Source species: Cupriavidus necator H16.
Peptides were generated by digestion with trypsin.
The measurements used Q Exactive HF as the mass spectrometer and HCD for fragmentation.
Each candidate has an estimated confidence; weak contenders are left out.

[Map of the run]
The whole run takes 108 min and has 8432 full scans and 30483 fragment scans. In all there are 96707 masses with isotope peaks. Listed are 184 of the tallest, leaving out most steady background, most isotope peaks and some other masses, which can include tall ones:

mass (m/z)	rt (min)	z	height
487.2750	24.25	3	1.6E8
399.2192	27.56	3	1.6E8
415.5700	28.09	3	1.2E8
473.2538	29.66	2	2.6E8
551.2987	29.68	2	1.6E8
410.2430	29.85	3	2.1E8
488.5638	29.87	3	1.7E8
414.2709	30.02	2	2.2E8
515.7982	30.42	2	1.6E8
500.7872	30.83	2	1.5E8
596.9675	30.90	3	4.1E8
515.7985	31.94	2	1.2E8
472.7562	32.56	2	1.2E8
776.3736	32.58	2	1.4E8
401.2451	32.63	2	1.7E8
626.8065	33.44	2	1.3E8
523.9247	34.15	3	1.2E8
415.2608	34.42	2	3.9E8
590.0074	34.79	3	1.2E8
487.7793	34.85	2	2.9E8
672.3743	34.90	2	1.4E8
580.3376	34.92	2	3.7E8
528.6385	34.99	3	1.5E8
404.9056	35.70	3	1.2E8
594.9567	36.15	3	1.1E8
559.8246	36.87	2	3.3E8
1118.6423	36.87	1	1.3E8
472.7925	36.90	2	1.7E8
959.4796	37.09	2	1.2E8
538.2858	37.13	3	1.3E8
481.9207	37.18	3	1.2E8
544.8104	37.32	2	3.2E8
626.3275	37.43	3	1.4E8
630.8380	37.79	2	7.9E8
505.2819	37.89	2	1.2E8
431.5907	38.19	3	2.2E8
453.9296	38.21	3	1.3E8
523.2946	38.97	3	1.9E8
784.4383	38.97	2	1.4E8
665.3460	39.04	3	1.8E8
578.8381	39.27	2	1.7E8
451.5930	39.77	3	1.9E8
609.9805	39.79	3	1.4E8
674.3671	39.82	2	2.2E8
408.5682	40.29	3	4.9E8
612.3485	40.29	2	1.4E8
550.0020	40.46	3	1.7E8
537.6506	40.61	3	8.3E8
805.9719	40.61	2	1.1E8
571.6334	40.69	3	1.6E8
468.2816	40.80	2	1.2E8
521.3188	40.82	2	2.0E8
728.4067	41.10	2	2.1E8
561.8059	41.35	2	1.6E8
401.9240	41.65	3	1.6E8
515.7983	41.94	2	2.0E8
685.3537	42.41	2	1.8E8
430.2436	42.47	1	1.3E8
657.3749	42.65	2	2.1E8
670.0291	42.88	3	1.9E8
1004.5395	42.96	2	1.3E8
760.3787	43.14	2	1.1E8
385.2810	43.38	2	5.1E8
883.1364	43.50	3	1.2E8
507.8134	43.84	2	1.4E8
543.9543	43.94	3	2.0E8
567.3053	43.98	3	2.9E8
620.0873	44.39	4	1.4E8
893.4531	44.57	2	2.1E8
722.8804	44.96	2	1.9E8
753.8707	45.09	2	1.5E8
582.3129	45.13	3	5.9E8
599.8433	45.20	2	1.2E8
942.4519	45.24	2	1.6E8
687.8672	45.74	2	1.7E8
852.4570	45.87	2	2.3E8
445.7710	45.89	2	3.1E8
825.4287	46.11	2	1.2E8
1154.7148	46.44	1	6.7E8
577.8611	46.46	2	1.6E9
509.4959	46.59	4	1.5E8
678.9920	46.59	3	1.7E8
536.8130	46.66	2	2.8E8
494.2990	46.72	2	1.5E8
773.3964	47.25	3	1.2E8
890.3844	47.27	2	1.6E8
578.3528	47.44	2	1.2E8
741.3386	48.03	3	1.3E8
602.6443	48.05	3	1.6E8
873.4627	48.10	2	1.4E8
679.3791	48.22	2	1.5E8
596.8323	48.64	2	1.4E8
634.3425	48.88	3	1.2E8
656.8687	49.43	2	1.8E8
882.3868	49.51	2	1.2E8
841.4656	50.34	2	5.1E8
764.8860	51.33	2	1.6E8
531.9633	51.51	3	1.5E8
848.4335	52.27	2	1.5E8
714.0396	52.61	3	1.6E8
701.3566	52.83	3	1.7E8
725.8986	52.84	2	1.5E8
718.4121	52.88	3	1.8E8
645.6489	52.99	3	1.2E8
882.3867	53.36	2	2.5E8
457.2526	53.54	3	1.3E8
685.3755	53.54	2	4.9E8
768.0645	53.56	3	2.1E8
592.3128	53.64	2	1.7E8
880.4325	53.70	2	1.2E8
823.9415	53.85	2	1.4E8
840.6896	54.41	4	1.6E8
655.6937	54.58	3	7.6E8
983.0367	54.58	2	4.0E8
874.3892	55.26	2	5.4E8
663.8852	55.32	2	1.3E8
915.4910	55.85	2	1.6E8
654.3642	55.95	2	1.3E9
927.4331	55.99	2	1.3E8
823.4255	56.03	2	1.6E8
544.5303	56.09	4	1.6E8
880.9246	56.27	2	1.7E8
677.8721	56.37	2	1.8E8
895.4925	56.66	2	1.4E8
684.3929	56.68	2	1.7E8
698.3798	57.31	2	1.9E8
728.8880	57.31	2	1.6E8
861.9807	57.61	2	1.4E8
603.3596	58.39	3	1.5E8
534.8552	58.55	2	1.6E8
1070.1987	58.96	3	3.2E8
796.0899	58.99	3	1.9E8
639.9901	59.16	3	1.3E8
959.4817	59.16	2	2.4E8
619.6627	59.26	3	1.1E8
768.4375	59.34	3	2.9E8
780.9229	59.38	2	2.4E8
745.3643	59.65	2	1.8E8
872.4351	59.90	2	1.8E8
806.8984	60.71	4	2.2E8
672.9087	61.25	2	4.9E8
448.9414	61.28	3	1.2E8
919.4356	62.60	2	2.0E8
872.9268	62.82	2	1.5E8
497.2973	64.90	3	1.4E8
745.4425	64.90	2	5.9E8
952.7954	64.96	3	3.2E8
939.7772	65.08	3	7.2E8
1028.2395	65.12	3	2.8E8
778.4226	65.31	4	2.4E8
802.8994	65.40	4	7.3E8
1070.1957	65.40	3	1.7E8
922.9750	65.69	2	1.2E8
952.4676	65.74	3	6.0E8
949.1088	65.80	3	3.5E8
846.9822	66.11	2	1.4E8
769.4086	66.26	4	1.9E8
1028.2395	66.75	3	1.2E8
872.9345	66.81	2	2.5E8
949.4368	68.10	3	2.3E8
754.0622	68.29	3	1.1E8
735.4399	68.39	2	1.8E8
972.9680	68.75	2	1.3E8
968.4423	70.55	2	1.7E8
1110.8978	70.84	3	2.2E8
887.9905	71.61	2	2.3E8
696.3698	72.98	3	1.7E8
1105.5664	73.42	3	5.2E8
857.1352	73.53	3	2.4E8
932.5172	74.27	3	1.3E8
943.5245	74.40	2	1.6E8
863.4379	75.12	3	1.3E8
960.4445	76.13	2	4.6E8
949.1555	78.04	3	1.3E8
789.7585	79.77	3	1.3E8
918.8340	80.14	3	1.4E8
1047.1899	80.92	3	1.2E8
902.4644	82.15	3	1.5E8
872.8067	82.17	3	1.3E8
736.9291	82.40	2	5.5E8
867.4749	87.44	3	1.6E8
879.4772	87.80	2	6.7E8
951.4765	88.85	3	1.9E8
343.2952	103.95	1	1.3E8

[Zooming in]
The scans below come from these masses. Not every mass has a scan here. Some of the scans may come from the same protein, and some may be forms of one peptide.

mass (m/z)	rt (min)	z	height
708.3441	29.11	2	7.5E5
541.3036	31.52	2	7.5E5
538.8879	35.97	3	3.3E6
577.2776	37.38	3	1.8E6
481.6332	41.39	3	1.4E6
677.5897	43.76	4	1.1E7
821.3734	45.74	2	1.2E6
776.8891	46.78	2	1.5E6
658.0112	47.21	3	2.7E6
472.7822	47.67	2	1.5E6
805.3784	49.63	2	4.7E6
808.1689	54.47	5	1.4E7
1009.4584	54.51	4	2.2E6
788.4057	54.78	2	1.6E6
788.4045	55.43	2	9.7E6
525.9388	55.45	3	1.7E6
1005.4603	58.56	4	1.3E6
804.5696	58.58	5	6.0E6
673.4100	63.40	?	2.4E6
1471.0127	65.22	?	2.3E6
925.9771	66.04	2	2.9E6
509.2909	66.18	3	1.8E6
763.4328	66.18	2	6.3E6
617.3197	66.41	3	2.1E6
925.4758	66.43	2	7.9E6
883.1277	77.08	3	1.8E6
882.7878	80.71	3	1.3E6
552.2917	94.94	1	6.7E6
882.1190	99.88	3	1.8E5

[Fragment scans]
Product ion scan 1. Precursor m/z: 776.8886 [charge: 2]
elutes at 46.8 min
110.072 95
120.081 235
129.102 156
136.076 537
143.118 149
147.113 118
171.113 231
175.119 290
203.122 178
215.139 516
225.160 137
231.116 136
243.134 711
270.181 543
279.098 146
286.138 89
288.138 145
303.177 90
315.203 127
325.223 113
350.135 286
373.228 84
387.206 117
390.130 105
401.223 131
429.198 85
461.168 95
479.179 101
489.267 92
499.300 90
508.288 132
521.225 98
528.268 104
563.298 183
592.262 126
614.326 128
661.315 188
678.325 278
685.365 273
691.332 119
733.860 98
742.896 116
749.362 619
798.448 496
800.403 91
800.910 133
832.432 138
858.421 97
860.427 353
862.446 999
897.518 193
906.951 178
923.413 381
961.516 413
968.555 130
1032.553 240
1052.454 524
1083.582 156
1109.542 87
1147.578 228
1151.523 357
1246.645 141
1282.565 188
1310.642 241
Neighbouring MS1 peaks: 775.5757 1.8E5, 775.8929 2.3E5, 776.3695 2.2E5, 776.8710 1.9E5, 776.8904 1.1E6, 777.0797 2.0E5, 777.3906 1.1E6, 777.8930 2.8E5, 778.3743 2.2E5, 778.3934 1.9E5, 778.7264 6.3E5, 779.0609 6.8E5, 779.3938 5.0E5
Interpreted peaks:
imm Y: 136.08
y1: 175.12
a2: 215.14
b2: 243.13
int YD: 279.10
int DAV: 286.14
y2: 303.18
int YDA: 350.14
int EYDA: 479.18
y4-CH4SO: 499.30
b4: 521.23
y4: 563.30
b5: 592.26
y5-CH4SO: 614.33
y5: 678.33
y6-CH4SO: 685.37
b6: 691.33
y6: 749.36
y7-CH4SO: 798.45
y7: 862.45
y8-CH4SO: 897.52
y8: 961.52
y9-CH4SO: 968.56
y9: 1032.55
y10-CH4SO: 1083.58
y10: 1147.58
y11-CH4SO: 1246.65
y11: 1310.64
Top candidate: LEYDAVLADM(+15.99)LQR
Certainty: 99%
Other candidates: n/a
From: Urease accessory protein UreE (ureE, O30338)
Likely co-fragmented peptide: IGVMVEFDGDEAAAK [z=2] - y1 147.11, b2 171.11, b3 270.18, b4 401.22, y5 489.27, y7 661.32, y9 923.41, y10 1052.45, y11 1151.52, y12 1282.57

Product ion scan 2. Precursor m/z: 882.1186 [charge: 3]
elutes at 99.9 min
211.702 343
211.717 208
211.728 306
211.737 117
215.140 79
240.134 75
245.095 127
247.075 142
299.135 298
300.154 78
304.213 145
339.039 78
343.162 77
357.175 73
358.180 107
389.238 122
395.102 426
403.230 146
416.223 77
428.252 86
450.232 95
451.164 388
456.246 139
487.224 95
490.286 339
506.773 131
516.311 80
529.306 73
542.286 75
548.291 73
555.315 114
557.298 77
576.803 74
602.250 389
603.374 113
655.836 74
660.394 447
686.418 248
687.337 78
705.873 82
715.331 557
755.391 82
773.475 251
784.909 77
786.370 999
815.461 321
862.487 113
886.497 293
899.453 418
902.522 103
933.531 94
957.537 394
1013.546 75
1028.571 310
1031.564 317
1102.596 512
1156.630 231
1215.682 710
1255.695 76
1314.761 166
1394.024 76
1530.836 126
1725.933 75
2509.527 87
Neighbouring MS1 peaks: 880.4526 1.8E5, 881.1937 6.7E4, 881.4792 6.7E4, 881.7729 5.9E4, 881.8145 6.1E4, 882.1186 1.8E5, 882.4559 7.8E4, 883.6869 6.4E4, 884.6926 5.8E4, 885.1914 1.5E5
Interpreted peaks:
b4: 343.16
y3: 403.23
a5: 428.25
b5: 456.25
y4: 516.31
b6: 555.32
y6: 686.42
b8: 755.39
y7: 815.46
y8: 886.50
y9: 957.54
y10: 1028.57
y11: 1156.63
y12: 1255.70
Top candidate: GGDLLVAEDGSFVEVQAAAEAVLEVR
Certainty: 99%
Other candidates: n/a
From: Urease accessory protein UreE (ureE, O30338)

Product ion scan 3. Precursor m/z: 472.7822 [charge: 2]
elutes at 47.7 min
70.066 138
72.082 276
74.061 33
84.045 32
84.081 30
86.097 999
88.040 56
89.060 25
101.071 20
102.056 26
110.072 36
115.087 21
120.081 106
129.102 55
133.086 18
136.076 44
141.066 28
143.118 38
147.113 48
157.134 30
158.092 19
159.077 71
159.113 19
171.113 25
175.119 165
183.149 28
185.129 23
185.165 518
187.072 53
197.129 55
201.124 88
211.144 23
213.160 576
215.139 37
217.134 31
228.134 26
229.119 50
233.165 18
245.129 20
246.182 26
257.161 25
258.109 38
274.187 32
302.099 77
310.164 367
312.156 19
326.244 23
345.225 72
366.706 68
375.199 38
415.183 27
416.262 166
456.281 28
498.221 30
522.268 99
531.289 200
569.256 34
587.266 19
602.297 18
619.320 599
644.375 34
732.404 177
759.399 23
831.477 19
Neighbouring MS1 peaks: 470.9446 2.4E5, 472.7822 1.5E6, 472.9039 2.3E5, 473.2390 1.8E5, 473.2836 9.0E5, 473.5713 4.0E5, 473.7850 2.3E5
Interpreted peaks:
imm P: 70.07
imm V: 72.08
imm E-H2O: 84.05
imm L/I: 86.10
imm E: 102.06
imm F: 120.08
y1-NH3: 158.09
y1: 175.12
int LP-CO: 183.15
a2: 185.17
int LP: 211.14
b2: 213.16
int PF-CO: 217.13
int PF: 245.13
y5++: 310.16
b3: 326.24
y6++: 366.71
y3: 375.20
y4: 522.27
y5-NH3: 602.30
y5: 619.32
y6: 732.40
y7: 831.48
Top candidate: LVLPFAER
Certainty: 99%
Other candidates: n/a
From: Urease accessory protein UreE (ureE, O30338)

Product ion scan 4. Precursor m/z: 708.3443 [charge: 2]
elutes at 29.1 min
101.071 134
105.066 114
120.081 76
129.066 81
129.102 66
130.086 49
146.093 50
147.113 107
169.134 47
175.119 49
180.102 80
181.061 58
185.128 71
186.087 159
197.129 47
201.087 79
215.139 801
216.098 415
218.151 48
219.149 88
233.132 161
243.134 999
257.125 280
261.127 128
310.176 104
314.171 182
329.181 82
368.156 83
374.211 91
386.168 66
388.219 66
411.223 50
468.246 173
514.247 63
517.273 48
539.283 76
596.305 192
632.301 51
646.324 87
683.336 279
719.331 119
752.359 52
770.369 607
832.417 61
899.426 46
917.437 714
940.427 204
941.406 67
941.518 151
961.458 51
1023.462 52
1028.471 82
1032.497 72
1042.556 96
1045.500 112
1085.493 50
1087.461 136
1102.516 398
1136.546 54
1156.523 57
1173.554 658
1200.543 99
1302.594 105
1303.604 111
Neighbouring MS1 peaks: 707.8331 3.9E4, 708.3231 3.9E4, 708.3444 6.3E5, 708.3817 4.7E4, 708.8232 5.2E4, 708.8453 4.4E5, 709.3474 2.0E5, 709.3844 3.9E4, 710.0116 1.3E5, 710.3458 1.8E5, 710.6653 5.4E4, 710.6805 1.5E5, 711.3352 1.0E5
Interpreted peaks:
imm Q: 101.07
imm F: 120.08
int AG: 129.07
y1-H2O: 129.10
y1-NH3: 130.09
y1: 147.11
int GQ: 186.09
int EA: 201.09
a2: 215.14
int SGA: 216.10
b2: 243.13
int AGQ: 257.13
y2: 310.18
b3: 314.17
int EAGQ: 386.17
y3: 411.22
y4: 468.25
y10-H2O++: 514.25
y5: 539.28
y6: 596.31
b6: 646.32
y7: 683.34
y8-H2O: 752.36
y8: 770.37
y9-H2O: 899.43
y9: 917.44
y10-NH3: 1028.47
y10: 1045.50
y11-NH3: 1085.49
y11: 1102.52
y12-NH3: 1156.52
y12: 1173.55
y13: 1302.59
y13 iso1: 1303.60
Top candidate: IEAGQFSSGAGTYK
Certainty: 99%
Other candidates: n/a
From: Phosphomannomutase (manB2, Q0K7R0)

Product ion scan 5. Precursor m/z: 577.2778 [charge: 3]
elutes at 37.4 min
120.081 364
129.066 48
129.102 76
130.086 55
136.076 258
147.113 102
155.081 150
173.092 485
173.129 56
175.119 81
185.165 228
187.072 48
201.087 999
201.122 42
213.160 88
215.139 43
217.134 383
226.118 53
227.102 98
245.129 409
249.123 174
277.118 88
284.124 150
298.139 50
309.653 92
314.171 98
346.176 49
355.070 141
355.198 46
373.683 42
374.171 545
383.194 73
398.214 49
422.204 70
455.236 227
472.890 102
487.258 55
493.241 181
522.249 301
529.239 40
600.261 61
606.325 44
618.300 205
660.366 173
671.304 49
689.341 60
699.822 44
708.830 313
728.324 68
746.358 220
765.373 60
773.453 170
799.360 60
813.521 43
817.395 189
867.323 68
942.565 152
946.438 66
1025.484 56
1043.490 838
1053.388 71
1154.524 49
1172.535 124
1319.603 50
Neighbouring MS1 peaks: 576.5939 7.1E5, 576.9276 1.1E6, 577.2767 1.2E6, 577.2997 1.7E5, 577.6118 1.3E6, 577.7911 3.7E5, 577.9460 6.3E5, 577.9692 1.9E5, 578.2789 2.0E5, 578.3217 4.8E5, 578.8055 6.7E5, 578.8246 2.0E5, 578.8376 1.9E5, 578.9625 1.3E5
Interpreted peaks:
imm F: 120.08
int AG: 129.07
y1-H2O: 129.10
y1-NH3: 130.09
imm Y: 136.08
y1: 147.11
a2: 173.09
b2: 201.09
int PF-CO: 217.13
int EP: 227.10
int PF: 245.13
int FE-CO: 249.12
int FE: 277.12
int PEA: 298.14
y6++: 309.65
b3: 314.17
y8++: 373.68
int PFE: 374.17
y4: 398.21
y5: 455.24
y14+++: 472.89
int ELPF: 487.26
y11++: 522.25
y6: 618.30
int PFEPEA: 671.30
y7: 689.34
y14-H2O++: 699.82
y14++: 708.83
y8: 746.36
y15++: 765.37
y9: 817.40
y10: 946.44
y11-H2O: 1025.48
y11: 1043.49
y12-H2O: 1154.52
y12: 1172.54
y13: 1319.60
Top candidate: AELPFEPEAGAYGGGHK
Certainty: 99%
Other candidates: n/a
From: Urease accessory protein UreE (ureE, O30338)

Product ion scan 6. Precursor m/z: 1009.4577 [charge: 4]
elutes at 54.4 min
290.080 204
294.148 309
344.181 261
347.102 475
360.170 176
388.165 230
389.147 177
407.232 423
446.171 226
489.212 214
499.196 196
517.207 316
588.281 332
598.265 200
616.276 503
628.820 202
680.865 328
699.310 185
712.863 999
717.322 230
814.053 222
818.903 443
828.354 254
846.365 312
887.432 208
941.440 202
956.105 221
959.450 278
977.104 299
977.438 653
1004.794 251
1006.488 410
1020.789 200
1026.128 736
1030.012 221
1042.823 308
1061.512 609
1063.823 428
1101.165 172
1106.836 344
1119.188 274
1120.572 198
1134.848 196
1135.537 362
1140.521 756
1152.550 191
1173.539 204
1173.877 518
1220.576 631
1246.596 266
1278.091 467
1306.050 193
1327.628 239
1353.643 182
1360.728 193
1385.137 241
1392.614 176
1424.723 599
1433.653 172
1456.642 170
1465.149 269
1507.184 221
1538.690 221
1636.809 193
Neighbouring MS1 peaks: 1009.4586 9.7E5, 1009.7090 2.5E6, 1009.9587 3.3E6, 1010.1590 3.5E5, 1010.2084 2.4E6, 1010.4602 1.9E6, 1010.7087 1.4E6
Interpreted peaks:
int C(+57.02)E: 290.08
y2: 294.15
int TEL: 344.18
int GC(+57.02)E: 347.10
a4: 360.17
b4: 388.17
int C(+57.02)EV: 389.15
y3: 407.23
int GC(+57.02)EV: 446.17
a5: 489.21
b5-H2O: 499.20
b5: 517.21
a6: 588.28
b6-H2O: 598.27
b6: 616.28
y10++: 628.82
y12-CH4SO++: 680.87
b7-H2O: 699.31
y12++: 712.86
b7: 717.32
y21+++: 814.05
y14++: 818.90
b8-H2O: 828.35
b8: 846.37
y15++: 887.43
b9-H2O: 941.44
b9: 959.45
y25+++: 977.10
y25+++ iso1: 977.44
y8: 1006.49
y26+++: 1026.13
y18++: 1061.51
y27+++: 1063.82
y28+++: 1106.84
y29+++: 1140.52
y30+++: 1173.54
y30+++ iso1: 1173.88
y21++: 1220.58
y22++: 1278.09
b23++: 1306.05
y23++: 1327.63
y12-CH4SO: 1360.73
y24++: 1385.14
y12: 1424.72
y25-NH3++: 1456.64
y25++: 1465.15
y26++: 1538.69
y14: 1636.81
Top candidate: GLGC(+57.02)EVTELFC(+57.02)DVDGNFPNHHPDPAHIENLQDLM(+15.99)K
Certainty: 99%
Other candidates: n/a
From: Phosphomannomutase (manB2, Q0K7R0)

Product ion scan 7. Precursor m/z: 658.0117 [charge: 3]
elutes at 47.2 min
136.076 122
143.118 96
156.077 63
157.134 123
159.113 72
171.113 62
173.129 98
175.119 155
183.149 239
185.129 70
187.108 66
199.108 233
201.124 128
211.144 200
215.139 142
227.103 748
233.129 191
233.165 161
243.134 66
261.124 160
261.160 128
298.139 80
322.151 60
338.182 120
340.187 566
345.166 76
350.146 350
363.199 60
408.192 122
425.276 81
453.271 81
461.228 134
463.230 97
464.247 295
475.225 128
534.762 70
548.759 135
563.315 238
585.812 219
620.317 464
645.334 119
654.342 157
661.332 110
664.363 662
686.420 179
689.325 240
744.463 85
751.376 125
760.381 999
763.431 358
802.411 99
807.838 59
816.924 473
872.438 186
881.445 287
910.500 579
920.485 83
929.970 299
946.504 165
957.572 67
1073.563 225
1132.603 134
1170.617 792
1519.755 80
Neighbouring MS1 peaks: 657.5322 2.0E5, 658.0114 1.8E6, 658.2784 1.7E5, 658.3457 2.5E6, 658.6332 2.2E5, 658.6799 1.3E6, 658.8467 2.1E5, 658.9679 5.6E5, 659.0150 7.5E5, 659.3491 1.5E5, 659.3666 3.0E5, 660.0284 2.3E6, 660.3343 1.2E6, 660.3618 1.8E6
Interpreted peaks:
imm Y: 136.08
int VT-CO: 173.13
y1: 175.12
a2: 183.15
int PE-CO: 199.11
int VT: 201.12
b2: 211.14
int EI-CO: 215.14
int PE: 227.10
int PY-CO: 233.13
int EI: 243.13
int PY: 261.12
b3: 340.19
int PDH: 350.15
y3: 363.20
int PYF: 408.19
a4: 425.28
b4: 453.27
int IPDH: 463.23
y4: 464.25
y5: 563.32
y10++: 585.81
y16+++: 620.32
y11-H2O++: 645.33
y11++: 654.34
y6: 664.36
int PEIPDH: 689.33
y13-H2O++: 751.38
y13++: 760.38
y7: 763.43
b7: 802.41
y14++: 816.92
y15-H2O++: 872.44
y15++: 881.45
y8: 910.50
y16++: 929.97
y9: 1073.56
y10: 1170.62
y13: 1519.76
Top candidate: LPEIPDHPYFVTVTTSR
Certainty: 99%
Other candidates: n/a
From: LysM peptidoglycan-binding domain-containing protein (H16_A2463, Q0K8W9)

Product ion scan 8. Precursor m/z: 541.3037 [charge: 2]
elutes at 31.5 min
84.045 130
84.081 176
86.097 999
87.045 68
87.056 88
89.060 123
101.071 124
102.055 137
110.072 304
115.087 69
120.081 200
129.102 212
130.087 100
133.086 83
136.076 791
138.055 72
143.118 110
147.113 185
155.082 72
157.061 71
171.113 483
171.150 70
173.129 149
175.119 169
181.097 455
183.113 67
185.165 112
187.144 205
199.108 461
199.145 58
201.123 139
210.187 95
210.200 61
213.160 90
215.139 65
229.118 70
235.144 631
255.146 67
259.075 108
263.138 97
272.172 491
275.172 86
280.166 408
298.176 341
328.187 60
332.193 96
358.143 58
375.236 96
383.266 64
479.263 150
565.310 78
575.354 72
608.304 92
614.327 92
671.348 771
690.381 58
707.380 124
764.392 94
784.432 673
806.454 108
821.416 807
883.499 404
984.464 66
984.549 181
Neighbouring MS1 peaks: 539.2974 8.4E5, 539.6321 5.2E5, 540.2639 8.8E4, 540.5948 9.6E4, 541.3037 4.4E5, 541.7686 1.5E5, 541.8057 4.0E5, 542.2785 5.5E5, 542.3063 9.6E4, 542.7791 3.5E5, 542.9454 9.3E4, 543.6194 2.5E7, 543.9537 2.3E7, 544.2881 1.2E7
Interpreted peaks:
imm E-H2O: 84.05
imm L/I: 86.10
imm N: 87.06
imm E: 102.06
a2: 171.11
int TV-CO: 173.13
y1: 175.12
b2-H2O: 181.10
int TV-H2O: 183.11
int VL-CO: 185.17
b2: 199.11
int TV: 201.12
int VL: 213.16
int VE: 229.12
y2-NH3: 255.15
y2: 272.17
b3-H2O: 280.17
b3: 298.18
y5: 614.33
y6: 671.35
y7: 784.43
y8: 883.50
y9: 984.55
Top candidate: PTVLGNVEPR
Certainty: 90%
Other candidates: n/a

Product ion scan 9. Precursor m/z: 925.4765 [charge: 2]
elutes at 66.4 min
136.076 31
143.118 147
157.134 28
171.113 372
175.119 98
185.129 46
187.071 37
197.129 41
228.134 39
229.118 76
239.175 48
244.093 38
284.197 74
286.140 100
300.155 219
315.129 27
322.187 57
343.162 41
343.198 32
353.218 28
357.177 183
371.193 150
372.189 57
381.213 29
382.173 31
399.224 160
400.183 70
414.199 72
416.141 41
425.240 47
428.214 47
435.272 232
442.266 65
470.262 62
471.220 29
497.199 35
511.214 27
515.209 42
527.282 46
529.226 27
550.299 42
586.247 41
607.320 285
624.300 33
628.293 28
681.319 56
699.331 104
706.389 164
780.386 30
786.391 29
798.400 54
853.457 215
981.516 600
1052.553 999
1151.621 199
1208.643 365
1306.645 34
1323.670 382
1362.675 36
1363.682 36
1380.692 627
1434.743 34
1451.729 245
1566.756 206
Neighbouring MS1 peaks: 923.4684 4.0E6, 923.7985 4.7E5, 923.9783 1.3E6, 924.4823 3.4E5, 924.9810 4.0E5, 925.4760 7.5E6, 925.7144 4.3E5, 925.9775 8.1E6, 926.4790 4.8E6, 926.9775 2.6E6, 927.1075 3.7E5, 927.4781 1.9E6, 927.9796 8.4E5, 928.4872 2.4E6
Interpreted peaks:
a2: 143.12
int AL-CO: 157.13
b2: 171.11
y1: 175.12
int AL: 185.13
int DA: 187.07
int GVA: 228.13
int LD: 229.12
int DAG: 244.09
b3: 284.20
int GDL: 286.14
int ALD: 300.16
y2: 322.19
int N(+0.98)GVA: 343.16
int LDAG: 357.18
int ALDA: 371.19
b4-H2O: 381.21
b4: 399.22
y3: 435.27
a5: 442.27
b5: 470.26
b6: 527.28
y4: 550.30
y5: 607.32
b7-H2O: 624.30
b8-H2O: 681.32
b8: 699.33
y6: 706.39
b9-H2O: 780.39
b9: 798.40
y7: 853.46
y9: 981.52
y10: 1052.55
y11: 1151.62
y12: 1208.64
y13-NH3: 1306.65
y13: 1323.67
y14-H2O: 1362.68
y14-H2O iso1: 1363.68
y14: 1380.69
y15: 1451.73
y16: 1566.76
Top candidate: VALDAGN(+0.98)GVAGAFVGDLFR
Certainty: 99%
Other candidates: n/a
From: Phosphomannomutase (manB2, Q0K7R0)

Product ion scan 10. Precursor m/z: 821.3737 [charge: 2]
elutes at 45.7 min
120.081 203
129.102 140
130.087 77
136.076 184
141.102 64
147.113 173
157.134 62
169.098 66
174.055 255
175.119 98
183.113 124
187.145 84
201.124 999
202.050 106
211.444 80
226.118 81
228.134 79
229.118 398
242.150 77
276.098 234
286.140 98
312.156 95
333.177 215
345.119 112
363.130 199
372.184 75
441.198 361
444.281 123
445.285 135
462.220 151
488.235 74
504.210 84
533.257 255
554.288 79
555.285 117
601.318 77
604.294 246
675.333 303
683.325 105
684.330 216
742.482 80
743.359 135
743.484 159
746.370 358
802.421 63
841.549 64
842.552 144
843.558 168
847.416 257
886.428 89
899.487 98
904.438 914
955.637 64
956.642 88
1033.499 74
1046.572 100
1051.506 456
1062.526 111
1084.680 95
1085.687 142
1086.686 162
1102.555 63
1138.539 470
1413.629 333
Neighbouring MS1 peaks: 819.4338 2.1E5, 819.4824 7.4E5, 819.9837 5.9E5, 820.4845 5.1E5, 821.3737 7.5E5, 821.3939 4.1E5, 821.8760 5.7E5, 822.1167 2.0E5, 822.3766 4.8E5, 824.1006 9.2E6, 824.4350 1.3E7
Interpreted peaks:
imm F: 120.08
y1-H2O: 129.10
y1-NH3: 130.09
y1: 147.11
a2: 201.12
b2: 229.12
int GW(+31.99): 276.10
b3: 286.14
y3: 333.18
int GW(+31.99)S-H2O: 345.12
int GW(+31.99)S: 363.13
y4: 462.22
b4: 504.21
y5: 533.26
y6: 604.29
y7: 675.33
y8: 746.37
y9: 847.42
y10-H2O: 886.43
y10: 904.44
y11-H2O: 1033.50
y11: 1051.51
y12: 1138.54
y14: 1413.63
Top candidate: DIGW(+31.99)SFGTAAAAEGEK
Certainty: 90%
Other candidates: n/a
From: Phosphomannomutase (manB2, Q0K7R0)

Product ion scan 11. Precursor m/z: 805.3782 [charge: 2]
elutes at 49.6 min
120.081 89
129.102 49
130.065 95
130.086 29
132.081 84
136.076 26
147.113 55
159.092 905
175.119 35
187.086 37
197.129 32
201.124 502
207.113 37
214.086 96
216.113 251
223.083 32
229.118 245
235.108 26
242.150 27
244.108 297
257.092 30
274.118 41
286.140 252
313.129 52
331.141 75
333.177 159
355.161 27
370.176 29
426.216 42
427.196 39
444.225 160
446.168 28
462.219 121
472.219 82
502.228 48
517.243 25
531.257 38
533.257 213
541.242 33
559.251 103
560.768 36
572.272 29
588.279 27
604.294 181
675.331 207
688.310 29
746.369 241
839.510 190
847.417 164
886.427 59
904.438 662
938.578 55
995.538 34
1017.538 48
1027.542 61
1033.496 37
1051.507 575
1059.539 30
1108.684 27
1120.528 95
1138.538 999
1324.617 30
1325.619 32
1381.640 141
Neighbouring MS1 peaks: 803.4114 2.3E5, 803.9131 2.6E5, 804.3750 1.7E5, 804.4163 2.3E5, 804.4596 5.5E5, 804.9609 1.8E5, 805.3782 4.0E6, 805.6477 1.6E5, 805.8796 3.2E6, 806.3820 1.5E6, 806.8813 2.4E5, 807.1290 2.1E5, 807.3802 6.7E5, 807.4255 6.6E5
Relative to scan 10, this peptide measures about 31.99 Da lighter. Recurring here: scan 10's y5, y6, y7, y8, y9, y10, y11 and y12. Shifted by that mass: scan 10's b4 to 472.22, y14 to 1381.64.
Interpreted peaks:
imm F: 120.08
y1-H2O: 129.10
y1-NH3: 130.09
y1: 147.11
imm W: 159.09
a2: 201.12
int SF-CO: 207.11
int GW-CO: 216.11
b2: 229.12
int SF: 235.11
int GW: 244.11
int WS: 274.12
b3: 286.14
int GWS-H2O: 313.13
int GWS: 331.14
y3: 333.18
a4: 444.23
y4: 462.22
b4: 472.22
a5: 531.26
y5: 533.26
b5-H2O: 541.24
b5: 559.25
y12-H2O++: 560.77
y6: 604.29
y7: 675.33
b6-H2O: 688.31
y8: 746.37
y9: 847.42
y10-H2O: 886.43
y10: 904.44
y11-H2O: 1033.50
y11: 1051.51
y12-H2O: 1120.53
y12: 1138.54
y13: 1324.62
y13 iso1: 1325.62
y14: 1381.64
Top candidate: DIGWSFGTAAAAEGEK
Certainty: 99%
Other candidates: n/a
From: Phosphomannomutase (manB2, Q0K7R0)

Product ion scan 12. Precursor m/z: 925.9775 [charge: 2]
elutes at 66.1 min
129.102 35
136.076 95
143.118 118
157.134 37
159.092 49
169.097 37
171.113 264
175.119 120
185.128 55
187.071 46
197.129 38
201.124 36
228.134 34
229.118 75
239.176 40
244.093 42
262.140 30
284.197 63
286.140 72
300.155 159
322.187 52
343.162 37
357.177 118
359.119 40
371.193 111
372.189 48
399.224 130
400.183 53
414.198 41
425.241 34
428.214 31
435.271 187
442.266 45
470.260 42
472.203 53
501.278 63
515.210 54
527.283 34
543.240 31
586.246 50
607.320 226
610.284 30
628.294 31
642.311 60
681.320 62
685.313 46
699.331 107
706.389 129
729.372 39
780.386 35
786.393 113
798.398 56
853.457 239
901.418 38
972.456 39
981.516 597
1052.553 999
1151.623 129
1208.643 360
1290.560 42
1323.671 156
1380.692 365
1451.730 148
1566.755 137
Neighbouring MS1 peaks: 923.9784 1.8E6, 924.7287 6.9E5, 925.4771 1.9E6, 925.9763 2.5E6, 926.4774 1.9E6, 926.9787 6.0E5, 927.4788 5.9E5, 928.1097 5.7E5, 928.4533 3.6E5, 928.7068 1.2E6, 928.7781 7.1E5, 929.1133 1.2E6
Interpreted peaks:
a2: 143.12
int AL-CO: 157.13
b2: 171.11
y1: 175.12
int AL: 185.13
int DA: 187.07
int LD-CO: 201.12
int GVA: 228.13
int LD: 229.12
int DAG: 244.09
b3: 284.20
int GDL: 286.14
int ALD: 300.16
y2: 322.19
int N(+0.98)GVA: 343.16
int LDAG: 357.18
int DAGN(+0.98): 359.12
int ALDA: 371.19
b4: 399.22
y3: 435.27
a5: 442.27
b5: 470.26
b6: 527.28
y5: 607.32
b7: 642.31
b8-H2O: 681.32
b8: 699.33
y6: 706.39
b9-H2O: 780.39
b9: 798.40
y7: 853.46
y9: 981.52
y10: 1052.55
y11: 1151.62
y12: 1208.64
y13: 1323.67
y14: 1380.69
y15: 1451.73
y16: 1566.76
Top candidate: VALDAGN(+0.98)GVAGAFVGDLFR isolated at M+1
Certainty: 90%
Other candidates: n/a
From: Phosphomannomutase (manB2, Q0K7R0)

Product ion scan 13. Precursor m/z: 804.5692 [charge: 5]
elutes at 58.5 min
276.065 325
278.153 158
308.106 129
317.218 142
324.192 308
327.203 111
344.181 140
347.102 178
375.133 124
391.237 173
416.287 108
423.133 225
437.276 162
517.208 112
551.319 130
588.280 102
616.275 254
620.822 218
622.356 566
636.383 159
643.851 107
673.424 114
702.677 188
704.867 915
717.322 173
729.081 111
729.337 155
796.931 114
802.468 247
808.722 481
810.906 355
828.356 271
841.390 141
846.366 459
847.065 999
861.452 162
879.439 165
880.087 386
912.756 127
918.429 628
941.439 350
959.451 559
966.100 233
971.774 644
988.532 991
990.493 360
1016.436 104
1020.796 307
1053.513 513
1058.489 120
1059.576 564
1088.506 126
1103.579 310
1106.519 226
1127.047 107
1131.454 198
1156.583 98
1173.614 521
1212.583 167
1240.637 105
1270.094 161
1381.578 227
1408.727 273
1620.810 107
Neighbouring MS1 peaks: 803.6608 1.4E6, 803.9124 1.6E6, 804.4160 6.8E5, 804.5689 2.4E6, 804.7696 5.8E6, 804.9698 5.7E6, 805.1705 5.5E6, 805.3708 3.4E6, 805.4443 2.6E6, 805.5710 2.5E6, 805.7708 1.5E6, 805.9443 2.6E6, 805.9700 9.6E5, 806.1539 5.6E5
Compared with scan 6, the neutral mass is about 15.99 Da lighter. The peaks in common include scan 6's b5, b6, b7, b8 and b9. Shifted by that mass, divided by the ion's charge: that scan's y2 to 278.15, y3 to 391.24, y8 to 990.49, y10++ to 620.82, y12 to 1408.73.
Interpreted peaks:
int C(+57.02)D: 276.07
y2: 278.15
int FC(+57.02): 308.11
int TEL: 344.18
int GC(+57.02)E: 347.10
int C(+57.02)DV: 375.13
y3: 391.24
int FC(+57.02)D: 423.13
b5: 517.21
a6: 588.28
b6: 616.28
y10++: 620.82
y18+++: 702.68
y12++: 704.87
b7: 717.32
y21+++: 808.72
y14++: 810.91
b8-H2O: 828.36
b8: 846.37
y22+++: 847.07
y7: 861.45
y15++: 879.44
y23+++: 880.09
y24+++: 918.43
b9-H2O: 941.44
b9: 959.45
y25+++: 971.77
y8: 990.49
y26+++: 1020.80
y18++: 1053.51
y27+++: 1058.49
b10-H2O: 1088.51
y9: 1103.58
b10: 1106.52
y19++: 1127.05
y21++: 1212.58
y10: 1240.64
y22++: 1270.09
b12: 1381.58
y12: 1408.73
y14: 1620.81
Top candidate: GLGC(+57.02)EVTELFC(+57.02)DVDGNFPNHHPDPAHIENLQDLMK
Certainty: 99%
Other candidates: n/a
From: Phosphomannomutase (manB2, Q0K7R0)

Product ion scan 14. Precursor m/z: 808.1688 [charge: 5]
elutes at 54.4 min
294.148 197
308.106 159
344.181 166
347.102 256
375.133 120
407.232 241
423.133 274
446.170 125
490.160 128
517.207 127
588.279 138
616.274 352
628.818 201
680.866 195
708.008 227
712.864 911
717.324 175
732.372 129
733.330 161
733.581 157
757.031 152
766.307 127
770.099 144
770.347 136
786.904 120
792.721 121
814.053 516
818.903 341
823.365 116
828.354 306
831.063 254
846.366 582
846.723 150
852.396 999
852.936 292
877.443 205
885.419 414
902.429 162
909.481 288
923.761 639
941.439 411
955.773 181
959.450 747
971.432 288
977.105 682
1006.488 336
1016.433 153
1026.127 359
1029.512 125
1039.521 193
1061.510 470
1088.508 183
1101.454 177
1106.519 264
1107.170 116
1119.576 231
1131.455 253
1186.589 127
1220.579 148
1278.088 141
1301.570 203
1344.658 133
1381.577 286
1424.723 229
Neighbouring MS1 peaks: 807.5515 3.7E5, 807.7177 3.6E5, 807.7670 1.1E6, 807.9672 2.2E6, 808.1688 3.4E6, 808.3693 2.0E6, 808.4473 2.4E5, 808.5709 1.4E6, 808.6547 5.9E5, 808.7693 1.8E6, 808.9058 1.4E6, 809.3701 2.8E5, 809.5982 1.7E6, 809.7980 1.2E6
Interpreted peaks:
y2: 294.15
int FC(+57.02): 308.11
int TEL: 344.18
int GC(+57.02)E: 347.10
int C(+57.02)DV: 375.13
y3: 407.23
int FC(+57.02)D: 423.13
int GC(+57.02)EV: 446.17
int C(+57.02)DVD: 490.16
b5: 517.21
a6: 588.28
b6: 616.27
y10++: 628.82
y12-CH4SO++: 680.87
y18+++: 708.01
y12++: 712.86
b7: 717.32
y19+++: 757.03
y14-CH4SO++: 786.90
y21+++: 814.05
y14++: 818.90
b8-H2O: 828.35
b8: 846.37
y22+++: 852.40
y7: 877.44
y23+++: 885.42
y24+++: 923.76
b9-H2O: 941.44
b9: 959.45
y25+++: 977.11
y8: 1006.49
y26+++: 1026.13
y18-CH4SO++: 1029.51
y18++: 1061.51
b10-H2O: 1088.51
b10: 1106.52
y9: 1119.58
y21++: 1220.58
y22++: 1278.09
b12: 1381.58
y12: 1424.72
Top candidate: GLGC(+57.02)EVTELFC(+57.02)DVDGNFPNHHPDPAHIENLQDLM(+15.99)K isolated at M+2
Certainty: 99%
Other candidates: n/a
From: Phosphomannomutase (manB2, Q0K7R0)

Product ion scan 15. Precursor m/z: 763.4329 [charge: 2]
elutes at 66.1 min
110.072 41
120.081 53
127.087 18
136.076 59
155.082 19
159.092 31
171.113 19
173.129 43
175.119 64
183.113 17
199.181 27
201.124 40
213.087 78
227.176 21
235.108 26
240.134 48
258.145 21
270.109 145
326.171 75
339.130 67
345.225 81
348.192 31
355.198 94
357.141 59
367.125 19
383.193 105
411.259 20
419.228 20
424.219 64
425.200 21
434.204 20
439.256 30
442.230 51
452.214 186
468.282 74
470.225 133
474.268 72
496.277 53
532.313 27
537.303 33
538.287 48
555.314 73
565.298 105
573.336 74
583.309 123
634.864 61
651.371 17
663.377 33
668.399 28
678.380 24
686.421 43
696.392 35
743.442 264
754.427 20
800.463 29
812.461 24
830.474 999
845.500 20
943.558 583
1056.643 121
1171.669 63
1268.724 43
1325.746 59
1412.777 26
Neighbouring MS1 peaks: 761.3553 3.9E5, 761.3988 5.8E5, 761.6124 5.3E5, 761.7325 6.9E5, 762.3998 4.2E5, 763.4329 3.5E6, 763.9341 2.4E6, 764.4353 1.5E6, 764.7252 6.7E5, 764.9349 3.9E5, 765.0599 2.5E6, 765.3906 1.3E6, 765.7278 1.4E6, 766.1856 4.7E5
Interpreted peaks:
int GP-CO: 127.09
int GP: 155.08
int GL: 171.11
a2: 173.13
y1: 175.12
b2-H2O: 183.11
int LI-CO: 199.18
b2: 201.12
int PD: 213.09
int LI: 227.18
b3-H2O: 240.13
b3: 258.15
int GPD: 270.11
int PDL: 326.17
y3: 345.23
b4: 355.20
int SGPD: 357.14
int GPDL: 383.19
int PDLI: 439.26
a5: 442.23
b5-H2O: 452.21
b5: 470.23
y4: 474.27
a6: 555.31
b6-H2O: 565.30
y5: 573.34
b6: 583.31
y12++: 634.86
y13++: 663.38
a7: 668.40
b7-H2O: 678.38
y6: 686.42
b7: 696.39
y7: 743.44
parent-H2O++: 754.43
y8-H2O: 812.46
y8: 830.47
y9: 943.56
y10: 1056.64
y11: 1171.67
y12: 1268.72
y13: 1325.75
y14: 1412.78
Top candidate: LSGPDLISGLVEGLR
Certainty: 99%
Other candidates: n/a
From: Phosphomannomutase (manB2, Q0K7R0)

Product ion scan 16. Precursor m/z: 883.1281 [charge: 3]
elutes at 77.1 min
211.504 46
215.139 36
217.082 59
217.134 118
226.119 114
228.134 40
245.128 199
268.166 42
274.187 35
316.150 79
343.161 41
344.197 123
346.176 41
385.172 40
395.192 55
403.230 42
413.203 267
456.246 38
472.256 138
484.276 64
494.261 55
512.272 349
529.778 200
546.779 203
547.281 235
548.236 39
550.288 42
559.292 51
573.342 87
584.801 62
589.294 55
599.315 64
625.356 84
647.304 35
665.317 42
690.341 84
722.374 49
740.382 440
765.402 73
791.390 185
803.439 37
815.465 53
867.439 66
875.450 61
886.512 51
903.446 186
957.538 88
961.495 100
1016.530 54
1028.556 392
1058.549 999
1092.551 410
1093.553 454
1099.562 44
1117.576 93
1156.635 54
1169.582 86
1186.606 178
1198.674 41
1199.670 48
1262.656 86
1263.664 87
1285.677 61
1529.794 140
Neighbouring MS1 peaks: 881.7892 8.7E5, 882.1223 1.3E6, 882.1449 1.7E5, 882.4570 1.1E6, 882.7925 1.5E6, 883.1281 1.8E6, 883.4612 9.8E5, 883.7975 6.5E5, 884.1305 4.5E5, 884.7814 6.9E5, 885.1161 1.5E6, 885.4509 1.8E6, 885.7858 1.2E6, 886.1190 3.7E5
Interpreted peaks:
y2: 274.19
b4: 343.16
y3: 403.23
b5: 456.25
y7: 815.47
y8: 886.51
y9: 957.54
y11: 1156.64
y25-NH3++: 1285.68
Top candidate: GGDLLVAEDGSFVEVQAAAEAVLEVR isolated at M+3
Certainty: 65%
Other candidates: n/a
From: Urease accessory protein UreE (ureE, O30338), if the peptide is right

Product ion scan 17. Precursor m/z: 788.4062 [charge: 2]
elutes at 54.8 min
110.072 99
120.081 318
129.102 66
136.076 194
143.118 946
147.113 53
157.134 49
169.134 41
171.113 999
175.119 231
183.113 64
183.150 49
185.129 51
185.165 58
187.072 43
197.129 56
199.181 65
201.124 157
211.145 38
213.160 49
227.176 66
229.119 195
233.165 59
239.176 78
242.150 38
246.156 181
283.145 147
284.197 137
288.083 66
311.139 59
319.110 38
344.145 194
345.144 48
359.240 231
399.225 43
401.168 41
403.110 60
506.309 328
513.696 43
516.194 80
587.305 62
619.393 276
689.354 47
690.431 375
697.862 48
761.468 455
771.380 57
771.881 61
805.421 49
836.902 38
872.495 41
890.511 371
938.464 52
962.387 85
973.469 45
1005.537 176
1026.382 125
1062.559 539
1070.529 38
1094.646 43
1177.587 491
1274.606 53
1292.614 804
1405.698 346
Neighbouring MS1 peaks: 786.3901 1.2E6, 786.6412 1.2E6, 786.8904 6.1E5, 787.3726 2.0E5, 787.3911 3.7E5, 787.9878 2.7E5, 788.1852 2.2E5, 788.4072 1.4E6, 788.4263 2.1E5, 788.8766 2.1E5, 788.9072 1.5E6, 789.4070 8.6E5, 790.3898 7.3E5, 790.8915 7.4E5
Interpreted peaks:
imm F: 120.08
a2: 143.12
int AL-CO: 157.13
b2: 171.11
y1: 175.12
int AL: 185.13
int VL-CO: 185.17
int LD-CO: 201.12
int VL: 213.16
int LD: 229.12
y2: 246.16
b3: 284.20
int DN(+0.98)G: 288.08
int LDN(+0.98): 344.15
y3: 359.24
b4: 399.23
int LDN(+0.98)G: 401.17
int DN(+0.98)GD: 403.11
y4: 506.31
y5: 619.39
y6: 690.43
y7: 761.47
y8-H2O: 872.50
y8: 890.51
y9: 1005.54
y10: 1062.56
y11: 1177.59
y12-H2O: 1274.61
y12: 1292.61
y13: 1405.70
Top candidate: AVLDN(+0.98)GDEAALFLAR
Certainty: 99%
Other candidates: n/a
From: Urease accessory protein UreE (ureE, O30338)

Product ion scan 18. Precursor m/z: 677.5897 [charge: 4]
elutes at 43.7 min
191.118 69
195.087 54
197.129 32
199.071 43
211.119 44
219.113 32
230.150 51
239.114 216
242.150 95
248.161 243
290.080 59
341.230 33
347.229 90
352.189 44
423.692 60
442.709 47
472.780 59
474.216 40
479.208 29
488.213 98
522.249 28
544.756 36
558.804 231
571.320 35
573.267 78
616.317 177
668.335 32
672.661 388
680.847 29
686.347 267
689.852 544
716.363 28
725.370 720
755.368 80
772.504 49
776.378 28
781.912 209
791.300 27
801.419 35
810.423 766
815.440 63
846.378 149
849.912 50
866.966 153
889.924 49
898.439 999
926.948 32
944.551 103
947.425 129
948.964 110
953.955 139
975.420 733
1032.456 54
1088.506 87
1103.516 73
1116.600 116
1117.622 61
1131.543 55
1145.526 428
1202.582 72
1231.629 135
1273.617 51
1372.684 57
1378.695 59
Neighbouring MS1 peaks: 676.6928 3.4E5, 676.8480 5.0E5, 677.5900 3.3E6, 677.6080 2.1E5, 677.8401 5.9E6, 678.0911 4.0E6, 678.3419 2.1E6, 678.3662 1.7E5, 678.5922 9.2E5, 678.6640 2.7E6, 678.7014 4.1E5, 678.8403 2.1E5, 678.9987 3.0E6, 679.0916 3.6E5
Interpreted peaks:
int AF-CO: 191.12
int AF: 219.11
y2-H2O: 230.15
int GLA: 242.15
y2: 248.16
int C(+57.02)E: 290.08
b3: 341.23
y3: 347.23
b7++: 423.69
y9++: 472.78
b8-H2O++: 479.21
b8++: 488.21
b9++: 544.76
y11++: 558.80
b5: 571.32
b10++: 573.27
y12++: 616.32
b6-H2O: 668.34
y13-H2O++: 680.85
b6: 686.35
y13++: 689.85
y14-H2O++: 716.36
y14++: 725.37
y7: 772.50
y15++: 781.91
y16-H2O++: 801.42
y16++: 810.42
b7: 846.38
y17++: 866.97
y9: 944.55
a8: 947.43
b8: 975.42
b9: 1088.51
y11: 1116.60
b10: 1145.53
y12: 1231.63
y13: 1378.70
Top candidate: ALRETDC(+57.02)ELGLAFDGDGDRLGVVTK
Certainty: 99%
Other candidates: n/a
From: Phosphomannomutase (manB2, Q0K7R0)

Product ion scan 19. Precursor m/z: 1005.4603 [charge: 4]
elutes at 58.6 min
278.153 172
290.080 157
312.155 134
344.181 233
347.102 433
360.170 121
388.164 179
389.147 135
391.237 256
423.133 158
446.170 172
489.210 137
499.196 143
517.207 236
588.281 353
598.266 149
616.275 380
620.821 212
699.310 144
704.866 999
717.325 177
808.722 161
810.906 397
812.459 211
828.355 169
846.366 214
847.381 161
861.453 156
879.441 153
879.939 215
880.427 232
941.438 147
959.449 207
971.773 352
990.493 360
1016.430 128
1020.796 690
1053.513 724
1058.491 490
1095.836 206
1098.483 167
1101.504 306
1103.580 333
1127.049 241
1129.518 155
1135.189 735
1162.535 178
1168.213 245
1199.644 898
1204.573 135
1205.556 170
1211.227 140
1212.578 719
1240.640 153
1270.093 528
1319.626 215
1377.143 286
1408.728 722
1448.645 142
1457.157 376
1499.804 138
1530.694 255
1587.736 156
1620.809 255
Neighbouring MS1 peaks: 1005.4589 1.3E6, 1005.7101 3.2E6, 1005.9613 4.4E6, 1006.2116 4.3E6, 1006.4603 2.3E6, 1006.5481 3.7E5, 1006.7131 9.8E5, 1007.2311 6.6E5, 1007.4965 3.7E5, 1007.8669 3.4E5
Same neutral mass as scan 13, in a different charge state and at about the same time. Shared peaks include that scan's y18++, y19++, y21++, y21+++, y22++, y25+++, y26+++ and y27+++.
Interpreted peaks:
y2: 278.15
int C(+57.02)E: 290.08
int TEL: 344.18
int GC(+57.02)E: 347.10
a4: 360.17
b4: 388.16
int C(+57.02)EV: 389.15
y3: 391.24
int FC(+57.02)D: 423.13
int GC(+57.02)EV: 446.17
a5: 489.21
b5-H2O: 499.20
b5: 517.21
a6: 588.28
b6-H2O: 598.27
b6: 616.28
y10++: 620.82
b7-H2O: 699.31
y12++: 704.87
b7: 717.33
y21+++: 808.72
y14++: 810.91
b8-H2O: 828.36
b8: 846.37
y7: 861.45
y15++: 879.44
y15++ iso1: 879.94
b9-H2O: 941.44
b9: 959.45
y25+++: 971.77
y8: 990.49
y26+++: 1020.80
y18++: 1053.51
y27+++: 1058.49
y28+++: 1101.50
y9: 1103.58
y19++: 1127.05
y29+++: 1135.19
y30+++: 1168.21
y31+++: 1211.23
y21++: 1212.58
y10: 1240.64
y22++: 1270.09
y23++: 1319.63
y24++: 1377.14
y12: 1408.73
y25-NH3++: 1448.65
y25++: 1457.16
y26++: 1530.69
y14: 1620.81
Top candidate: GLGC(+57.02)EVTELFC(+57.02)DVDGNFPNHHPDPAHIENLQDLMK
Certainty: 99%
Other candidates: n/a
From: Phosphomannomutase (manB2, Q0K7R0)

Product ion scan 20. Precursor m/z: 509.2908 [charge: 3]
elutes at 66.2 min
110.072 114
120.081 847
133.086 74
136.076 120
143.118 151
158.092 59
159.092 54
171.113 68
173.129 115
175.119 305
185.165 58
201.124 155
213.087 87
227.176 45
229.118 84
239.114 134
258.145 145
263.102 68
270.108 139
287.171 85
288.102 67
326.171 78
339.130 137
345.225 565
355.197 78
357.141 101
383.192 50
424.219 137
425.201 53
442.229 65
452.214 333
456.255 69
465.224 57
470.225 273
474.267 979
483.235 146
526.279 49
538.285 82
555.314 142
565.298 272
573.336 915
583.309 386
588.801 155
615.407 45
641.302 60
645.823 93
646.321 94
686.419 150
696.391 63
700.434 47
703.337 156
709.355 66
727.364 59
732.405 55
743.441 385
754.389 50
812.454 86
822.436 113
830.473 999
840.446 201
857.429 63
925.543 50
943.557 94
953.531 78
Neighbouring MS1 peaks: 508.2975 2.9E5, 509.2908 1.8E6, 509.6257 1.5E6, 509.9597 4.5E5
Same neutral mass as scan 15, in a different charge state and at about the same time. Recurring here: scan 15's y1, y3, y4, y5, y6, y7, y8 and y9.
Interpreted peaks:
int GL-CO: 143.12
y1-NH3: 158.09
int GL: 171.11
a2: 173.13
y1: 175.12
b2: 201.12
int PD: 213.09
int LI: 227.18
int DL: 229.12
b3: 258.15
int GPD: 270.11
y5++: 287.17
int PDL: 326.17
y3: 345.23
b4: 355.20
int SGPD: 357.14
int GPDL: 383.19
a5: 442.23
b5-H2O: 452.21
y4-H2O: 456.26
b5: 470.23
y4: 474.27
a6: 555.31
b6-H2O: 565.30
y5: 573.34
b6: 583.31
y6: 686.42
b7: 696.39
y7: 743.44
a9: 812.45
b9-H2O: 822.44
y8: 830.47
b9: 840.45
y9-H2O: 925.54
y9: 943.56
b10: 953.53
Top candidate: LSGPDLISGLVEGLR
Certainty: 99%
Other candidates: n/a
From: Phosphomannomutase (manB2, Q0K7R0)

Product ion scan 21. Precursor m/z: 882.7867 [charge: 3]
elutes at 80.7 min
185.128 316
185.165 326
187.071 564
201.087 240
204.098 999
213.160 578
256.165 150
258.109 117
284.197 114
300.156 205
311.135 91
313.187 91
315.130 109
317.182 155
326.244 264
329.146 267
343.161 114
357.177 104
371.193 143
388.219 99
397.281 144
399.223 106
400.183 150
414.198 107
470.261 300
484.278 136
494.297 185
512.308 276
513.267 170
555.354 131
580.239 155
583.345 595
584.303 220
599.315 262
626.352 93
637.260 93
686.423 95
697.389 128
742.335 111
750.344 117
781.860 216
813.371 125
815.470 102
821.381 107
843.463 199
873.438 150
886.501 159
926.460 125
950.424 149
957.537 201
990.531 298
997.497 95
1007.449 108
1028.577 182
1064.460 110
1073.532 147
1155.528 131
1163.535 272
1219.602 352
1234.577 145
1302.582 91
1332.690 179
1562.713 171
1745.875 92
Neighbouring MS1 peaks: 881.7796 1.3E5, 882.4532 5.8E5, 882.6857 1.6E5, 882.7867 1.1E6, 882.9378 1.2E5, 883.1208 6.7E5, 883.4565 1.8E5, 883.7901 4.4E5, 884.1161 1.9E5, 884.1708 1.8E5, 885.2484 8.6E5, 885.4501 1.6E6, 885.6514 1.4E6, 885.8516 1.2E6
Interpreted peaks:
b4: 343.16
b7: 626.35
y6: 686.42
y7: 815.47
y8: 886.50
y9: 957.54
y10: 1028.58
Top candidate: GGDLLVAEDGSFVEVQAAAEAVLEVR isolated at M+2
Certainty: 85%
Other candidates: n/a
From: Urease accessory protein UreE (ureE, O30338)

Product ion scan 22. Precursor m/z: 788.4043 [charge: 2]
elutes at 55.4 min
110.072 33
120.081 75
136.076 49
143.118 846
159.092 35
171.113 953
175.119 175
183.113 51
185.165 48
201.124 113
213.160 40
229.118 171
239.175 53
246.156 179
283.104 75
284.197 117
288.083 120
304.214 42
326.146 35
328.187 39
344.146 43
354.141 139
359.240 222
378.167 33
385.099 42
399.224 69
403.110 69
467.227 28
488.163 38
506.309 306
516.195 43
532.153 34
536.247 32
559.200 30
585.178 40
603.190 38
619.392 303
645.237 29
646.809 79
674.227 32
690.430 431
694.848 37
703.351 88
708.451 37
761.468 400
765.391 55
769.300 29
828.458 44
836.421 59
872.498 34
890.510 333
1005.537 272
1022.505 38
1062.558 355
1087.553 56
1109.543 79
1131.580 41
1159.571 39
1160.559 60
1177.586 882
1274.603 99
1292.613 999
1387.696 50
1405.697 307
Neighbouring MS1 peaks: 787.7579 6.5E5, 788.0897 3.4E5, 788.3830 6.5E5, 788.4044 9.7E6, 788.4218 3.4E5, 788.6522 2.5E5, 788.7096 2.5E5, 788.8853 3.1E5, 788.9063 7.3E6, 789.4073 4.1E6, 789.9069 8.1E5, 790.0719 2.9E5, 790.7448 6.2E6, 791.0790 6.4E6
The same precursor as scan 17. The peaks in common include scan 17's y6, y7, y8, y9, y10, y11, y12 and y13.
Interpreted peaks:
imm F: 120.08
a2: 143.12
b2: 171.11
y1: 175.12
int VL-CO: 185.17
int LD-CO: 201.12
int VL: 213.16
int LD: 229.12
y2: 246.16
b3: 284.20
int DN(+0.98)G: 288.08
int VLD: 328.19
int LDN(+0.98): 344.15
y3: 359.24
b4: 399.22
int DN(+0.98)GD: 403.11
y4: 506.31
y5: 619.39
y12++: 646.81
y6: 690.43
y13++: 703.35
y7: 761.47
y8-H2O: 872.50
y8: 890.51
y9: 1005.54
y10: 1062.56
y11-H2O: 1159.57
y11-NH3: 1160.56
y11: 1177.59
y12-H2O: 1274.60
y12: 1292.61
y13-H2O: 1387.70
y13: 1405.70
Top candidate: AVLDN(+0.98)GDEAALFLAR
Certainty: 99%
Other candidates: n/a
From: Urease accessory protein UreE (ureE, O30338)

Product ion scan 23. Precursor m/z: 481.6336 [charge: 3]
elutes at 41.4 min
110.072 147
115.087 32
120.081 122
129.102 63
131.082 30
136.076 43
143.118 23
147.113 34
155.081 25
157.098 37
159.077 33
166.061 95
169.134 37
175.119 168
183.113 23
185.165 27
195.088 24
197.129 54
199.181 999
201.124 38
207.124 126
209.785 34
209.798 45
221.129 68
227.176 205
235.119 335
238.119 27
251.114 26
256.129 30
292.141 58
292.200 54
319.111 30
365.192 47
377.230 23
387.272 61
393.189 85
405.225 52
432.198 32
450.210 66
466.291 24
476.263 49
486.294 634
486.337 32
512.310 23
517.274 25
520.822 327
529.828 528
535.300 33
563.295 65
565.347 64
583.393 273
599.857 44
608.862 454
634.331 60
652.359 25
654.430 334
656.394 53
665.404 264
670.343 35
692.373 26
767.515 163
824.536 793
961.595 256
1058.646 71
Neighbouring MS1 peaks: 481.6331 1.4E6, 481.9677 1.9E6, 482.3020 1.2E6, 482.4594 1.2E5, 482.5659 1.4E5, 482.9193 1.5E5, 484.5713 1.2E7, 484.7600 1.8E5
Interpreted peaks:
imm H: 110.07
int SA-CO: 131.08
int SA: 159.08
int PV-CO: 169.13
y1: 175.12
int LS-H2O: 183.11
int HG: 195.09
int PV: 197.13
a2: 199.18
int LS: 201.12
int PH-CO: 207.12
b2: 227.18
int PH: 235.12
int SAP-H2O: 238.12
int SAP: 256.13
int PHG: 292.14
y5++: 292.20
y3: 387.27
int SAPH: 393.19
int PHGI: 405.23
int PHGIA: 476.26
y4: 486.34
y10++: 529.83
y11++: 565.35
y5: 583.39
y12-H2O++: 599.86
y12++: 608.86
y6: 654.43
y13-H2O++: 656.39
y13++: 665.40
y7: 767.52
y8: 824.54
y9: 961.60
y10: 1058.65
Top candidate: LLSAPHGIAPVLVR
Certainty: 99%
Other candidates: n/a
From: Urease accessory protein UreE (ureE, O30338)

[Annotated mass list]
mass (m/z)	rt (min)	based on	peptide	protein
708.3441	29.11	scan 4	IEAGQFSSGAGTYK	manB2
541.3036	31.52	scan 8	PTVLGNVEPR	-
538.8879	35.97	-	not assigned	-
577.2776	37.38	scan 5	AELPFEPEAGAYGGGHK	ureE
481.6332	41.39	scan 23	LLSAPHGIAPVLVR	ureE
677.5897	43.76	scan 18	ALRETDC(+57.02)ELGLAFDGDGDRLGVVTK	manB2
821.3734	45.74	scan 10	DIGW(+31.99)SFGTAAAAEGEK	manB2
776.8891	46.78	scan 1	LEYDAVLADM(+15.99)LQR	ureE
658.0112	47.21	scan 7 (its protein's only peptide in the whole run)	LPEIPDHPYFVTVTTSR	LysM peptidoglycan-binding domain-containing protein (Q0K8W9) (rests on one peptide)
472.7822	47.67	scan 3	LVLPFAER	ureE
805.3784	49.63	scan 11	DIGWSFGTAAAAEGEK	manB2
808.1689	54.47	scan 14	GLGC(+57.02)EVTELFC(+57.02)DVDGNFPNHHPDPAHIENLQDLM(+15.99)K isolated at M+2	manB2
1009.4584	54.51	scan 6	GLGC(+57.02)EVTELFC(+57.02)DVDGNFPNHHPDPAHIENLQDLM(+15.99)K	manB2
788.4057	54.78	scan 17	AVLDN(+0.98)GDEAALFLAR	ureE
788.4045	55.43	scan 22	AVLDN(+0.98)GDEAALFLAR	ureE
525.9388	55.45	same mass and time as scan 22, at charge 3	AVLDN(+0.98)GDEAALFLAR	ureE
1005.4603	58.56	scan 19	GLGC(+57.02)EVTELFC(+57.02)DVDGNFPNHHPDPAHIENLQDLMK	manB2
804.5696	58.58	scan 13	GLGC(+57.02)EVTELFC(+57.02)DVDGNFPNHHPDPAHIENLQDLMK	manB2
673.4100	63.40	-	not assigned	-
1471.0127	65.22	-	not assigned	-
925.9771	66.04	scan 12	VALDAGN(+0.98)GVAGAFVGDLFR isolated at M+1	manB2
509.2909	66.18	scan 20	LSGPDLISGLVEGLR	manB2
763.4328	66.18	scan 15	LSGPDLISGLVEGLR	manB2
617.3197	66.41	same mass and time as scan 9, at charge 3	VALDAGN(+0.98)GVAGAFVGDLFR	manB2
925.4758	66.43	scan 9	VALDAGN(+0.98)GVAGAFVGDLFR	manB2
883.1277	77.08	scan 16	GGDLLVAEDGSFVEVQAAAEAVLEVR isolated at M+3 (uncertain)	ureE, if the peptide is right
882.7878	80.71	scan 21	GGDLLVAEDGSFVEVQAAAEAVLEVR isolated at M+2	ureE
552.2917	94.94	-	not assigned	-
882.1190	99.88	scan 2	GGDLLVAEDGSFVEVQAAAEAVLEVR	ureE

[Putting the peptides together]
- Scans 1, 2, 3, 5, 17, 21, 22 and 23: 6 peptides of Urease accessory protein UreE (ureE, O30338). These scans cover residues 7-20, 25-32, 39-53, 59-84, 114-126 and 134-150 of its 192 residues. Scan 16 may belong here too.
- Scans 4, 6, 9, 10, 11, 12, 13, 14, 15, 18, 19 and 20: 6 peptides of Phosphomannomutase (manB2, Q0K7R0). These scans cover residues 28-43, 53-67, 136-149 and 173-251 of its 461 residues.